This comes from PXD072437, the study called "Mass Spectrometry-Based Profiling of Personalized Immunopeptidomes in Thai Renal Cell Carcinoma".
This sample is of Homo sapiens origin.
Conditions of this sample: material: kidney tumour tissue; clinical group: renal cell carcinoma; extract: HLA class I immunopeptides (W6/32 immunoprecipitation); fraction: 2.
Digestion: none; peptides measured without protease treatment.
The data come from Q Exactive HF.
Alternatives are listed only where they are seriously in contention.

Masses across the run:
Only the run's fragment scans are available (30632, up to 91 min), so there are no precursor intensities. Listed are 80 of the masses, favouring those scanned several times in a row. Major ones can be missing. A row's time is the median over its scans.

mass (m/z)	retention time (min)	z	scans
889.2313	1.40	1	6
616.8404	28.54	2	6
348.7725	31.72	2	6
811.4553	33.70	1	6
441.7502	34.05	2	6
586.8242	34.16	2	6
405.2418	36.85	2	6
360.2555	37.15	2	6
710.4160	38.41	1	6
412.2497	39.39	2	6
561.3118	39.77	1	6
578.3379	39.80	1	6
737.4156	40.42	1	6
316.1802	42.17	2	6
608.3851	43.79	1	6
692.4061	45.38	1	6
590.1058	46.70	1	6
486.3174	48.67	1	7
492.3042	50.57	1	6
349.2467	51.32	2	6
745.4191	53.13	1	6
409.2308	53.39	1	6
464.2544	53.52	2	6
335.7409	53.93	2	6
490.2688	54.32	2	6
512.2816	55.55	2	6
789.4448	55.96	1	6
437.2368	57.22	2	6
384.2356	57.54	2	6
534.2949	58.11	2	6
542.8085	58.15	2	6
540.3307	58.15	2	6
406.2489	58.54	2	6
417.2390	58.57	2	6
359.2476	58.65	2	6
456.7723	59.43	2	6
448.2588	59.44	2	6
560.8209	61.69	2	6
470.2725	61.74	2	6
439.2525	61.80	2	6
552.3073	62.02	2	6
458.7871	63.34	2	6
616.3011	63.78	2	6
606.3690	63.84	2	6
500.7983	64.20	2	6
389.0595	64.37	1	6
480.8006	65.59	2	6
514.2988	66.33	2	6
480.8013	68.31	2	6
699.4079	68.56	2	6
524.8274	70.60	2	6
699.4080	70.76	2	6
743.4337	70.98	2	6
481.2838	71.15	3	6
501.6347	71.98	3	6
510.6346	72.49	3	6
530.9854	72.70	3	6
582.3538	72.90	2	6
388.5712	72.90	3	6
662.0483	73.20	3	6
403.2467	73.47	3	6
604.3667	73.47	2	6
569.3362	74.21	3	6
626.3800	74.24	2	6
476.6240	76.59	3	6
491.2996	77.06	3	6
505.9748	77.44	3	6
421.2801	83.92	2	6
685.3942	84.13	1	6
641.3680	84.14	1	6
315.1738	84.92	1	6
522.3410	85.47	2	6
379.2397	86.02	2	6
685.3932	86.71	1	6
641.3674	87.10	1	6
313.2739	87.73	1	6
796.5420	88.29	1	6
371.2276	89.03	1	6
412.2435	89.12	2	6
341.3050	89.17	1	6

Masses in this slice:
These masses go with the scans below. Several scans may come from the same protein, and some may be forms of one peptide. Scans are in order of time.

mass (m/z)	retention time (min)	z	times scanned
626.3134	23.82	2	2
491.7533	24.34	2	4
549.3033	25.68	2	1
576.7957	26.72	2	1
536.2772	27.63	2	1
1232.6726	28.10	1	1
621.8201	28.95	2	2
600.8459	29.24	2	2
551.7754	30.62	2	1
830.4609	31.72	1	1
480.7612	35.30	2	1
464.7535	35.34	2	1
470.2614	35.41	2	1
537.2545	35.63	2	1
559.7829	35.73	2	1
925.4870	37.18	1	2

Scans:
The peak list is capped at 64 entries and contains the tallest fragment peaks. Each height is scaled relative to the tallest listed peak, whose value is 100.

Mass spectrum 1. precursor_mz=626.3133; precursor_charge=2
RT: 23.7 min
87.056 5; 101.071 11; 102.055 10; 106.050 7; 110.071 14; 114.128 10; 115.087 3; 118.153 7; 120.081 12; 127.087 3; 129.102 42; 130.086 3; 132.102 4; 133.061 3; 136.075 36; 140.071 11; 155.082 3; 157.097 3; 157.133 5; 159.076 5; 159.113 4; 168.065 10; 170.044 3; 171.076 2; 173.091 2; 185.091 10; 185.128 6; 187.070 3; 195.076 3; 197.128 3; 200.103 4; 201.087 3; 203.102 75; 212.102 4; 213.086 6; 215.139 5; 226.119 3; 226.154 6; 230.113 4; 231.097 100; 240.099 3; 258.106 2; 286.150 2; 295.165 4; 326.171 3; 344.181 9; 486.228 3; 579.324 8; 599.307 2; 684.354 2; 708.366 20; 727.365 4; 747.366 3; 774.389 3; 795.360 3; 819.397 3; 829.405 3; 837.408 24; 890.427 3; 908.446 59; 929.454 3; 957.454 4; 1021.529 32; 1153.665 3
Matches:
1) TEIAEERQYL 99%
Protein: Son of sevenless homolog 2 (SOS2, Q07890)
Labelled peaks: 101.07: imm Q, 102.06: imm E, 132.10: y1, 136.08: imm Y, 157.13: IA-CO internal, 173.09: AE-CO internal, 185.13: IA internal, 201.09: AE internal, 203.10: a2, 213.09: b2-H2O, 231.10: b2, 286.15: ER internal, 295.17: y2, 326.17: b3-H2O, 344.18: b3, 486.23: AEER internal, 579.32: y4, 708.37: y5, 819.40: y6-H2O, 829.41: b7, 837.41: y6, 890.43: y7-H2O, 908.45: y7, 957.45: b8, 1021.53: y8

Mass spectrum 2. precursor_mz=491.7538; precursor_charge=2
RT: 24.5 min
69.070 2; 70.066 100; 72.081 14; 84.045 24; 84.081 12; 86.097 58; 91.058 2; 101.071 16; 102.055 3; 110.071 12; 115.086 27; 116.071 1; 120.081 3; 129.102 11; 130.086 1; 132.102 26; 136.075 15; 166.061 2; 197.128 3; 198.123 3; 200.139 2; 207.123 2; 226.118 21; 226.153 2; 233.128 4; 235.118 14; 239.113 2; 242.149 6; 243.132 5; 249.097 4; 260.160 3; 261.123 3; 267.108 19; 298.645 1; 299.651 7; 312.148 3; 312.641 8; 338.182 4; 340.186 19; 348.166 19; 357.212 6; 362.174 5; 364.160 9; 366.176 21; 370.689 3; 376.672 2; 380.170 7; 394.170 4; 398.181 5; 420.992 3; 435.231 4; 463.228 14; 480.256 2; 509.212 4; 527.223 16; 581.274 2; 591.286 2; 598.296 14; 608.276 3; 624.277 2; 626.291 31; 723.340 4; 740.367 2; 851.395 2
Matches:
1) YPHEVPQI 95%
Protein: E3 ubiquitin-protein ligase RNF25 (RNF25, Q96BH1)
Labelled peaks: 70.07: imm P, 72.08: imm V, 84.05: imm E-H2O, 86.10: imm L/I, 101.07: imm Q, 102.06: imm E, 110.07: imm H, 132.10: y1, 136.08: imm Y, 197.13: VP internal, 198.12: PQ-CO internal, 207.12: PH-CO internal, 226.12: PQ internal, 233.13: a2, 235.12: PH internal, 239.11: HE-CO internal, 242.15: y2-H2O, 243.13: y2-NH3, 249.10: HE-H2O internal, 260.16: y2, 261.12: b2, 267.11: HE internal, 340.19: y3-NH3, 348.17: HEV-H2O internal, 357.21: y3, 362.17: b6^2+, 364.16: PHE internal, 366.18: HEV internal, 380.17: b3-H2O, 398.18: b3, 463.23: PHEV internal, 509.21: b4-H2O, 527.22: b4, 598.30: a5, 608.28: b5-H2O, 626.29: b5, 723.34: b6, 851.40: b7

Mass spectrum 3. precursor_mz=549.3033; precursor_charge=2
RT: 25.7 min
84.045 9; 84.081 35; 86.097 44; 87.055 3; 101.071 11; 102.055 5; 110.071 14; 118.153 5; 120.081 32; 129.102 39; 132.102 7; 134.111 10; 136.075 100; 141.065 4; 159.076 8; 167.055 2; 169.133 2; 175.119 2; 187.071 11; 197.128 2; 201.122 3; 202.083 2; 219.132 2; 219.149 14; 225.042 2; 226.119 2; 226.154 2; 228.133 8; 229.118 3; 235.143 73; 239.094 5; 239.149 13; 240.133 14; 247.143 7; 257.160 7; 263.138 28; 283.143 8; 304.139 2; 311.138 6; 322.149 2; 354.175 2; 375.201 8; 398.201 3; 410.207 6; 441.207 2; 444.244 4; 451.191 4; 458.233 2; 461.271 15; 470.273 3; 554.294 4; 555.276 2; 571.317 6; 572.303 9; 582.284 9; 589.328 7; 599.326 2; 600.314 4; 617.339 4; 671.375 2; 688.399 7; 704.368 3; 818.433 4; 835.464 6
Matches:
1) VYFVQKNSL 99%
Protein: SEC14-like protein 1 (SEC14L1, Q92503)
Labelled peaks: 84.05: imm Q-NH3, 84.08: imm K-NH3, 86.10: imm L/I, 87.06: imm N, 101.07: imm Q, 120.08: imm F, 132.10: y1, 136.08: imm Y, 201.12: y2-H2O, 202.08: NS internal, 219.13: y2, 219.15: FV-CO internal, 228.13: VQ internal, 235.14: a2, 247.14: FV internal, 257.16: QK internal, 263.14: b2, 283.14: YF-CO internal, 311.14: YF internal, 375.20: FVQ internal, 410.21: b3, 444.24: y4-NH3, 458.23: QKNS internal, 461.27: y4, 470.27: VQKN internal, 571.32: y5-H2O, 572.30: y5-NH3, 589.33: y5, 671.38: y6-NH3, 688.40: y6, 818.43: y7-NH3, 835.46: y7

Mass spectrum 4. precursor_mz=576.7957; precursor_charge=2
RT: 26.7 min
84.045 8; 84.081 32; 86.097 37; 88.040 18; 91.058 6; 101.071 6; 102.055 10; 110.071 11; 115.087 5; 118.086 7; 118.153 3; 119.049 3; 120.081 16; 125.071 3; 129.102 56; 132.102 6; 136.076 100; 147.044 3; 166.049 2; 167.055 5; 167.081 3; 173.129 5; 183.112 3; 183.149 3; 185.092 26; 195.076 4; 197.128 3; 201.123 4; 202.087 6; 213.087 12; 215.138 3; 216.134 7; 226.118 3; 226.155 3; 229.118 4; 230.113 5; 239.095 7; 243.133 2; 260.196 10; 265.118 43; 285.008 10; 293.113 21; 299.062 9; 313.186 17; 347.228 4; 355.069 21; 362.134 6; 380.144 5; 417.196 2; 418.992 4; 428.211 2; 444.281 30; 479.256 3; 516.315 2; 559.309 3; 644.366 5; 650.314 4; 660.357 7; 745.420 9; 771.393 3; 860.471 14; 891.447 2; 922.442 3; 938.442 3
Matches:
1) YESLTDPSKL 99%
Protein: Heat shock protein HSP 90-beta (HSP90AB1, P08238) (or a close relative)
Labelled peaks: 84.05: imm E-H2O, 84.08: imm K-NH3, 86.10: imm L/I, 88.04: imm D, 102.06: imm E, 132.10: y1, 136.08: imm Y, 167.08: PS-H2O internal, 173.13: SL-CO internal, 183.11: SL-H2O internal, 185.09: PS internal, 197.13: LT-H2O internal, 201.12: SL internal, 213.09: DP internal, 215.14: LT internal, 216.13: SK internal, 260.20: y2, 265.12: a2, 293.11: b2, 313.19: PSK internal, 347.23: y3, 362.13: b3-H2O, 380.14: b3, 417.20: SLTD internal, 428.21: DPSK internal, 444.28: y4, 559.31: y5, 660.36: y6, 860.47: y8

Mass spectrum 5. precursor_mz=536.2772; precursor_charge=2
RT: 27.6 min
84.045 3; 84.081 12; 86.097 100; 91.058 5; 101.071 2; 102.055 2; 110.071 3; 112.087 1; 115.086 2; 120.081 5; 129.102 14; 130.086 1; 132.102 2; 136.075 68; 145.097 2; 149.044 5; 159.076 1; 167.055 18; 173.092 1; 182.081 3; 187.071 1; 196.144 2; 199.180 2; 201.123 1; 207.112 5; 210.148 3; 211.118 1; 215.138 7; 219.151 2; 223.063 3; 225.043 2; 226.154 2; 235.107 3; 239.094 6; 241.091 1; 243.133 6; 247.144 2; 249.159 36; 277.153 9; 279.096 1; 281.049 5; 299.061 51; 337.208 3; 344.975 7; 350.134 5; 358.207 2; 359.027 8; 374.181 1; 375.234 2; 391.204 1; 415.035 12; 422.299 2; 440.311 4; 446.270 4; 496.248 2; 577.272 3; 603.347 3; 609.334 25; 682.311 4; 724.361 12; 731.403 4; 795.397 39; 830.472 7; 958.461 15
Matches:
1) IYADYARSL 99%
Protein: WD repeat-containing protein 11 (WDR11, Q9BZH6)
Labelled peaks: 86.10: imm L/I, 112.09: imm R-NH3, 132.10: y1, 136.08: imm Y, 159.08: AD-CO internal, 187.07: AD internal, 201.12: y2-H2O, 207.11: YA-CO internal, 235.11: YA internal, 249.16: a2, 277.15: b2, 279.10: DY internal, 350.13: YAD internal, 358.21: y3-NH3, 375.23: y3, 446.27: y4, 609.33: y5, 724.36: y6, 795.40: y7, 958.46: y8

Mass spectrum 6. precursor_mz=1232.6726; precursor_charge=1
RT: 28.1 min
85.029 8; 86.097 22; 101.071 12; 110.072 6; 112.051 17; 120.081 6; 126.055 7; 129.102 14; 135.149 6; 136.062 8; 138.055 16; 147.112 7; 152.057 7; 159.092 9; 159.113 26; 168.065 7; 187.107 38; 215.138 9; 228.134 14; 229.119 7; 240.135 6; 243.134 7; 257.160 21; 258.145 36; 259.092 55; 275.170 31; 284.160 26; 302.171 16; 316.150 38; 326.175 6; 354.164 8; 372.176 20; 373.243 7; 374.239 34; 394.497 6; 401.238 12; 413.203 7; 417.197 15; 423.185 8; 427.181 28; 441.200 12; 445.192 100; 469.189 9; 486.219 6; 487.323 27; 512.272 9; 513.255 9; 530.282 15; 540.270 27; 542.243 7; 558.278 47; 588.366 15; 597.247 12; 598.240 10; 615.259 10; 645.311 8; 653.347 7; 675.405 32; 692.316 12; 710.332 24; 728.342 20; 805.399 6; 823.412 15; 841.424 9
Matches:
1) SVEEISTLVQK 99%
Protein: Large ribosomal subunit protein mL43 (MRPL43, Q8N983)
Labelled peaks: 86.10: imm L/I, 101.07: imm Q, 129.10: y1-H2O, 147.11: y1, 159.11: a2, 187.11: b2, 215.14: TL internal, 228.13: VQ internal, 229.12: VE internal, 243.13: EI internal, 257.16: y2-H2O, 259.09: EE internal, 275.17: y2, 284.16: IST-H2O internal, 302.17: IST internal, 316.15: b3, 354.16: EEI-H2O internal, 372.18: EEI internal, 374.24: y3, 401.24: STLV internal, 417.20: a4, 445.19: b4, 487.32: y4, 530.28: a5, 540.27: b5-H2O, 558.28: b5, 588.37: y5, 645.31: b6, 675.41: y6, 728.34: b7-H2O, 841.42: b8-H2O

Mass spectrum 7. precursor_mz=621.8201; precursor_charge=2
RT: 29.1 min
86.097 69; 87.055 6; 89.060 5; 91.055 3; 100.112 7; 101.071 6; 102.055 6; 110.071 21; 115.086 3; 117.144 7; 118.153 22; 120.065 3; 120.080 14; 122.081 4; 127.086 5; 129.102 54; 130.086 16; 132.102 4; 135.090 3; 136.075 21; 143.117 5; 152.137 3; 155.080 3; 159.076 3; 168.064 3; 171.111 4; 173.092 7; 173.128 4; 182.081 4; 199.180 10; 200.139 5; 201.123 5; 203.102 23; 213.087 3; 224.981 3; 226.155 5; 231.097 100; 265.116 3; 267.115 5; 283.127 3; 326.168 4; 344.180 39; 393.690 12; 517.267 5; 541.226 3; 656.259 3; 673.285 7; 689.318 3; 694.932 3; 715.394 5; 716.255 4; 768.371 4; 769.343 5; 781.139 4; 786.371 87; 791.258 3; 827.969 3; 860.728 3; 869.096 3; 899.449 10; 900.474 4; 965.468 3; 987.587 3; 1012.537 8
Matches:
1) TELLPGDRDNL 99%
Protein: Insulin-like growth factor-binding protein 7 (IGFBP7, Q16270)
Labelled peaks: 86.10: imm L/I, 87.06: imm N, 102.06: imm E, 127.09: PG-CO internal, 132.10: y1, 155.08: PG internal, 203.10: a2, 213.09: b2-H2O, 231.10: b2, 326.17: b3-H2O, 344.18: b3, 393.69: y7^2+, 517.27: y4, 689.32: y6, 769.34: y7-NH3, 786.37: y7, 899.45: y8, 1012.54: y9

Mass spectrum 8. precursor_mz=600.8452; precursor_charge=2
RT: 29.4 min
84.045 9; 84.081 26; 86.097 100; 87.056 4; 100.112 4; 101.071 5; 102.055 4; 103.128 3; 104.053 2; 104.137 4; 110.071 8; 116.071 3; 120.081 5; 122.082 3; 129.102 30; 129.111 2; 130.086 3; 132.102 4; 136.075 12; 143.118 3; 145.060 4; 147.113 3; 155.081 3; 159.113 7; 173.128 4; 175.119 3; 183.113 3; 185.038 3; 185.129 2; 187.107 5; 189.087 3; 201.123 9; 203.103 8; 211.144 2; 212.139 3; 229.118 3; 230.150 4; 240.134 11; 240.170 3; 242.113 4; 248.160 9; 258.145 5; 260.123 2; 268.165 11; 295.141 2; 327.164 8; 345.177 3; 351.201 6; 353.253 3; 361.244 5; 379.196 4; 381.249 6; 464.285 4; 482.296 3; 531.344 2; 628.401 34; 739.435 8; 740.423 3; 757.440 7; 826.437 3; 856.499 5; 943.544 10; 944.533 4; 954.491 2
Matches:
1) GSISVEPGLITK 99%
Protein: Probable ribonuclease ZC3H12C (ZC3H12C, Q9C0D7)
Labelled peaks: 84.05: imm E-H2O, 84.08: imm K-NH3, 86.10: imm L/I, 102.06: imm E, 129.10: y1-H2O, 130.09: y1-NH3, 145.06: b2, 147.11: y1, 155.08: PG internal, 159.11: SV-CO internal, 173.13: SI-CO internal, 183.11: SI-H2O internal, 187.11: SV internal, 201.12: SI internal, 229.12: VE internal, 230.15: a3, 240.13: b3-H2O, 248.16: y2, 258.15: b3, 268.17: PGL internal, 327.16: b4-H2O, 345.18: b4, 361.24: y3, 381.25: PGLI internal, 482.30: PGLIT internal, 531.34: y5, 628.40: y6, 739.44: y7-H2O, 740.42: y7-NH3, 757.44: y7, 943.54: y9

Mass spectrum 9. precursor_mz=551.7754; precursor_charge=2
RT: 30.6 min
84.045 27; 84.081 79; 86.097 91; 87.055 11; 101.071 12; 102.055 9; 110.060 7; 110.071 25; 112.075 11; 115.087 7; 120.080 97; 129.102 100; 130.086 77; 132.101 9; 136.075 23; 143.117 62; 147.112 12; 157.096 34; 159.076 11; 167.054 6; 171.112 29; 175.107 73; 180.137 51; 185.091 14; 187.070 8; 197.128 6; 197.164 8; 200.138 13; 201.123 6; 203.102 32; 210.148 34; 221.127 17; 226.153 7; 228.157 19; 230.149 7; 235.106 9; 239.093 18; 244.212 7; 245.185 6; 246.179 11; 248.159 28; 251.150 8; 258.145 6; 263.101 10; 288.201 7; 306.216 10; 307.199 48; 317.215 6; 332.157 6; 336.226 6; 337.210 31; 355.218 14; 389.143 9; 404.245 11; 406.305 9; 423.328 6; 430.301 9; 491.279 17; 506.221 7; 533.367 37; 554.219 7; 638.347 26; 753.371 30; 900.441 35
Matches:
1) TTFDFSGVTK 99%
Protein: Leucine-rich repeat-containing protein 51 (LRRC51, Q96E66)
Labelled peaks: 84.08: imm K-NH3, 120.08: imm F, 129.10: y1-H2O, 130.09: y1-NH3, 147.11: y1, 175.11: a2, 185.09: b2-H2O, 203.10: b2, 230.15: y2-H2O, 248.16: y2, 258.15: GVT internal, 332.16: b3-H2O, 404.25: y4, 491.28: y5, 638.35: y6, 753.37: y7, 900.44: y8

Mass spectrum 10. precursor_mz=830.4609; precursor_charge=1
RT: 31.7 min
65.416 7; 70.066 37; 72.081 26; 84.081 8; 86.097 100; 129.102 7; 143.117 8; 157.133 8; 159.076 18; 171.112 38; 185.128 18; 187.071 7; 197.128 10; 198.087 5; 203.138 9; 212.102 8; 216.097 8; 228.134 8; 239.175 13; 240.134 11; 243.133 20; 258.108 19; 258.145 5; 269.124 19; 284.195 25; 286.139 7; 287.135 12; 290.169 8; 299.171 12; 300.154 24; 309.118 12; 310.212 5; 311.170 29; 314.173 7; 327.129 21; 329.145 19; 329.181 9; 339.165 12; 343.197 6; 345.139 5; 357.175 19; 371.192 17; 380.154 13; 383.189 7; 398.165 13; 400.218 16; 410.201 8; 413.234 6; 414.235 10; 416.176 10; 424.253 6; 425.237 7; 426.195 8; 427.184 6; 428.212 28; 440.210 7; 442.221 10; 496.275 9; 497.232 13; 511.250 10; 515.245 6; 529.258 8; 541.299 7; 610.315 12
Matches:
1) VAIEGASAL 99%
Protein: Cytoplasmic dynein 1 intermediate chain 1 (DYNC1I1, O14576)
Labelled peaks: 72.08: imm V, 86.10: imm L/I, 143.12: a2, 171.11: b2, 185.13: y2-H2O, 198.09: GAS-H2O internal, 203.14: y2, 216.10: GAS internal, 258.11: EGA internal, 284.20: b3, 287.14: GASA internal, 290.17: y3, 300.15: IEG internal, 343.20: y4-H2O, 345.14: EGAS internal, 371.19: AIEG internal, 400.22: y5-H2O, 413.23: b4, 529.26: y6-H2O, 541.30: b6, 610.32: b7-H2O

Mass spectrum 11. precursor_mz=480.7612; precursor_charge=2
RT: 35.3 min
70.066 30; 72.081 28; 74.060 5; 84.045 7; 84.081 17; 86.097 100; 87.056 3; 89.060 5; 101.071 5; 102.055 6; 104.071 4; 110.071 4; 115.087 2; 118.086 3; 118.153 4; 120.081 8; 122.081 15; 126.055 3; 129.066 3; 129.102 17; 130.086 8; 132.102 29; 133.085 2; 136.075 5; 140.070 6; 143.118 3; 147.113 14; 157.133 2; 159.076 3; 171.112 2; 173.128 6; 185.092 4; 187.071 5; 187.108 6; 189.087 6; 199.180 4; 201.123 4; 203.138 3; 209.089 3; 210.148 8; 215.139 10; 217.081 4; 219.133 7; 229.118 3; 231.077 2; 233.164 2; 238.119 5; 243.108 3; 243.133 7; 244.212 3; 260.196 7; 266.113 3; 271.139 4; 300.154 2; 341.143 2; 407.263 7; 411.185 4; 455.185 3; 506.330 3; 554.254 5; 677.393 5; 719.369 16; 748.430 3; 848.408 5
Matches:
1) (-17.03)-QTAGNVFLK 99%
Protein: Ubiquitin-fold modifier 1 (UFM1, P61960)
Labelled peaks: 72.08: imm V, 74.06: imm T, 84.05: a1, 84.08: imm K-NH3, 86.10: imm L/I, 87.06: imm N, 101.07: imm Q, 120.08: imm F, 129.07: AG internal, 129.10: y1-H2O, 130.09: y1-NH3, 147.11: y1, 185.09: a2, 243.11: AGN internal, 260.20: y2, 266.11: b3-H2O, 271.14: GNV internal, 341.14: b4, 407.26: y3, 455.19: b5, 506.33: y4, 554.25: b6, 677.39: y6, 748.43: y7

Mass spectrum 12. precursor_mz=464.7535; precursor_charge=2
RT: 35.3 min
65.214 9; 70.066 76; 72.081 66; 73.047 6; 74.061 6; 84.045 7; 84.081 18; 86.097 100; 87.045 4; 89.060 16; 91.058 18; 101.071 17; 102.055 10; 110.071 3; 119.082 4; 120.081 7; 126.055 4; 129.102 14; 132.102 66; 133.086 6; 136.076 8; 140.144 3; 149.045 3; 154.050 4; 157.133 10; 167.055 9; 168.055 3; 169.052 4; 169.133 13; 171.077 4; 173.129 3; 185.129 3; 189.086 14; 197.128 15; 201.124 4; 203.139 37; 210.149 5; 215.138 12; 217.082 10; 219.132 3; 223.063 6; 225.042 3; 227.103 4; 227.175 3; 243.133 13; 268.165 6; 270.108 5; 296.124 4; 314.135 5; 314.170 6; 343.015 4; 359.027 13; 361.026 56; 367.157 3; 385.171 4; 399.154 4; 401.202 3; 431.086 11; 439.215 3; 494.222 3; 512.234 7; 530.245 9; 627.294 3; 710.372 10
Matches:
1) LEASEPVAL 99%
Protein: Arrestin domain-containing protein 4 (ARRDC4, Q8NCT1)
Labelled peaks: 70.07: imm P, 72.08: imm V, 84.05: imm E-H2O, 86.10: imm L/I, 102.06: imm E, 132.10: y1, 169.13: PV-CO internal, 185.13: y2-H2O, 189.09: SE-CO internal, 197.13: PV internal, 203.14: y2, 215.14: a2, 217.08: SE internal, 227.10: EP internal, 243.13: b2, 268.17: PVA internal, 296.12: SEP-H2O internal, 314.14: SEP internal, 314.17: b3, 385.17: ASEP internal, 401.20: b4, 512.23: b5-H2O, 530.25: b5, 627.29: b6

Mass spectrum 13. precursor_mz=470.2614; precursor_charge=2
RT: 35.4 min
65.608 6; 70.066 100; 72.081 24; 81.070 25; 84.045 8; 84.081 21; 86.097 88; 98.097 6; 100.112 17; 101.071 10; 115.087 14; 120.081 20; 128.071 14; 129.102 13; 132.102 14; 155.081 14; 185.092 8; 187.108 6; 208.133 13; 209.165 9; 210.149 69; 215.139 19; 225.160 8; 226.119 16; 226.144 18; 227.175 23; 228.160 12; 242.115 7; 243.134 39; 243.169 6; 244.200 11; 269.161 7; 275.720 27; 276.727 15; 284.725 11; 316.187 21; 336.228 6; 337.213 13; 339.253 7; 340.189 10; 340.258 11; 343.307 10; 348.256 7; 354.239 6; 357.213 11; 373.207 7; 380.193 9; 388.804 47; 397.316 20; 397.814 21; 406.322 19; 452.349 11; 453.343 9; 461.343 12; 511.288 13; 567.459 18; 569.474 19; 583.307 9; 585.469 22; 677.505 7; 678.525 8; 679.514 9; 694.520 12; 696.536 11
Matches:
1) LEVSPGPQL 95%
Protein: Protein PML (PML, P29590)
Labelled peaks: 70.07: imm P, 72.08: imm V, 84.05: imm E-H2O, 86.10: imm L/I, 101.07: imm Q, 132.10: y1, 215.14: a2, 242.12: SPG internal, 243.13: b2, 340.19: y3-NH3, 357.21: y3, 380.19: PGPQ internal, 511.29: y5, 583.31: b6

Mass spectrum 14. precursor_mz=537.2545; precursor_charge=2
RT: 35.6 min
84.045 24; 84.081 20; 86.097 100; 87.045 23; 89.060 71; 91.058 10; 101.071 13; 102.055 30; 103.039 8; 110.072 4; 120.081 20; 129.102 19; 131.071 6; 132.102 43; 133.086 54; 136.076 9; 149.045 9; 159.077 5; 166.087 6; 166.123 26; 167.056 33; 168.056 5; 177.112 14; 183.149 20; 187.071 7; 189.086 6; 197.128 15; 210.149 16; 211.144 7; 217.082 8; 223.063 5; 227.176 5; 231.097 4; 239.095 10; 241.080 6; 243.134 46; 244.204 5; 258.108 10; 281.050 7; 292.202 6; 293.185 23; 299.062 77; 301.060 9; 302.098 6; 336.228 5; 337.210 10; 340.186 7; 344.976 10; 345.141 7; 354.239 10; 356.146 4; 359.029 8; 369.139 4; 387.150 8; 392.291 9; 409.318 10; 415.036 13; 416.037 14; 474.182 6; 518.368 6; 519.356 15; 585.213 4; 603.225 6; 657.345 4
Matches:
1) SEQEEPIEL 95%
Protein: Spatacsin (SPG11, Q96JI7)
Labelled peaks: 84.05: imm E-H2O, 86.10: imm L/I, 101.07: imm Q, 102.06: imm E, 132.10: y1, 189.09: a2, 217.08: b2, 243.13: y2-H2O, 340.19: EPI internal, 345.14: b3, 356.15: EEP internal, 369.14: EQE-H2O internal, 387.15: EQE internal, 474.18: b4, 585.21: b5-H2O, 603.23: b5

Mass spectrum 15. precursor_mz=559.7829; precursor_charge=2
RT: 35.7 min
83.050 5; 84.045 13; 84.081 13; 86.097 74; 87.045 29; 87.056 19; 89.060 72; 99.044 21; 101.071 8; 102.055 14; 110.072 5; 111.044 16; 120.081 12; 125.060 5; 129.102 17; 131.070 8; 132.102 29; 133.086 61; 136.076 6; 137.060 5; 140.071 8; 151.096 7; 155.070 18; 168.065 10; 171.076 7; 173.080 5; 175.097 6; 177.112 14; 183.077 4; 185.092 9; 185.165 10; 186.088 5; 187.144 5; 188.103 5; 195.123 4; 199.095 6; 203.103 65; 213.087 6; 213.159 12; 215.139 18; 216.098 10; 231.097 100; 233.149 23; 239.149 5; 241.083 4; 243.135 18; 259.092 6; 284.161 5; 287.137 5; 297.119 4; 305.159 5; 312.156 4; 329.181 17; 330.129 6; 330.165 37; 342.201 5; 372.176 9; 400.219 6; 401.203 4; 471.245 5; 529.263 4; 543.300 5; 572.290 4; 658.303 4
Matches:
1) TEVLEEANTL 90%
Protein: Non-structural maintenance of chromosomes element 4 homolog A (NSMCE4A, Q9NXX6)
Labelled peaks: 84.05: imm E-H2O, 86.10: imm L/I, 87.06: imm N, 102.06: imm E, 132.10: y1, 185.17: VL-CO internal, 186.09: AN internal, 188.10: NT-CO internal, 203.10: a2, 213.09: b2-H2O, 213.16: VL internal, 215.14: y2-H2O, 216.10: NT internal, 231.10: b2, 233.15: y2, 241.08: EE-H2O internal, 243.14: LE internal, 259.09: EE internal, 312.16: b3-H2O, 329.18: y3-H2O, 330.13: EEA internal, 330.17: b3, 342.20: EVL internal, 372.18: LEE internal, 400.22: y4-H2O, 401.20: y4-NH3, 471.25: EVLE internal, 529.26: y5-H2O, 572.29: b5, 658.30: y6-H2O

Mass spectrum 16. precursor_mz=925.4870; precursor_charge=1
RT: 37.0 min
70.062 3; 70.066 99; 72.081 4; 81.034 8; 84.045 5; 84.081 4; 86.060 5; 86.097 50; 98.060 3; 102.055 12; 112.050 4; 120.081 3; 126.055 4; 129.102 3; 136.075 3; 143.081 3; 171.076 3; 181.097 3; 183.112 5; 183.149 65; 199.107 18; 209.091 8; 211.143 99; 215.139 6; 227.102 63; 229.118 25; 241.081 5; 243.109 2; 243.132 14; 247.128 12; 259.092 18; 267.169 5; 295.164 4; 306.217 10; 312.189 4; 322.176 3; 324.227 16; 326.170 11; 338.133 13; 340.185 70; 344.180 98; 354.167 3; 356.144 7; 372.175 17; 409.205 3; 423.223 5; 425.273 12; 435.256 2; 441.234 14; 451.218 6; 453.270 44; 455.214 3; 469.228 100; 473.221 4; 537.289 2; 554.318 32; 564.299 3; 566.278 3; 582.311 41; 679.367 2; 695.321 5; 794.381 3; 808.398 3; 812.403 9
Matches:
1) IPLEEPEV 99%
Protein: Vascular endothelial growth factor receptor 2 (KDR, P35968)
Labelled peaks: 70.07: imm P, 72.08: imm V, 84.05: imm E-H2O, 86.10: imm L/I, 102.06: imm E, 183.15: a2, 199.11: EP-CO internal, 209.09: EP-H2O internal, 211.14: b2, 215.14: LE-CO internal, 227.10: EP internal, 229.12: y2-H2O, 241.08: EE-H2O internal, 243.13: LE internal, 247.13: y2, 259.09: EE internal, 322.18: PLE-H2O internal, 324.23: b3, 326.17: y3-H2O, 338.13: EEP-H2O internal, 340.19: PLE internal, 344.18: y3, 354.17: LEE-H2O internal, 356.14: EEP internal, 372.18: LEE internal, 425.27: a4, 435.26: b4-H2O, 453.27: b4, 455.21: y4-H2O, 469.23: PLEE internal, 473.22: y4, 554.32: a5, 564.30: b5-H2O, 566.28: PLEEP internal, 582.31: b5, 679.37: b6, 695.32: PLEEPE internal, 812.40: y7

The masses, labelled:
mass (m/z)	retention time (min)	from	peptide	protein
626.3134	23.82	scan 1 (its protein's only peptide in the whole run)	TEIAEERQYL	SOS2 (rests on one peptide)
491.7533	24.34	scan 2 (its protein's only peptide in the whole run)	YPHEVPQI	RNF25 (rests on one peptide)
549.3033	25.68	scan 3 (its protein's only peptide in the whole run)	VYFVQKNSL	SEC14L1 (rests on one peptide)
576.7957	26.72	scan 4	YESLTDPSKL	HSP90AB1 (or a close relative)
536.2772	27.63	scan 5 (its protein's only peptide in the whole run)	IYADYARSL	WDR11 (rests on one peptide)
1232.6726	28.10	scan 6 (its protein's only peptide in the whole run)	SVEEISTLVQK	MRPL43 (rests on one peptide)
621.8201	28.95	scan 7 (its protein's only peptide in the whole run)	TELLPGDRDNL	IGFBP7 (rests on one peptide)
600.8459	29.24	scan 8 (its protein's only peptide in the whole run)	GSISVEPGLITK	ZC3H12C (rests on one peptide)
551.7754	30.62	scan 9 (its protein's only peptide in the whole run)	TTFDFSGVTK	LRRC51 (rests on one peptide)
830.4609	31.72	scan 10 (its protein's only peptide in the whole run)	VAIEGASAL	DYNC1I1 (rests on one peptide)
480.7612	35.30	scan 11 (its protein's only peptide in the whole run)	(-17.03)-QTAGNVFLK	UFM1 (rests on one peptide)
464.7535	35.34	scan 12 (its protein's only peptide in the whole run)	LEASEPVAL	ARRDC4 (rests on one peptide)
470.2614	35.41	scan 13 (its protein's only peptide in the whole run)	LEVSPGPQL	PML (rests on one peptide)
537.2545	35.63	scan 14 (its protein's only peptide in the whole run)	SEQEEPIEL	SPG11 (rests on one peptide)
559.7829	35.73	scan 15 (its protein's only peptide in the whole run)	TEVLEEANTL	NSMCE4A (rests on one peptide)
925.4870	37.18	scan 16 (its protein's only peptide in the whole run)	IPLEEPEV	KDR (rests on one peptide)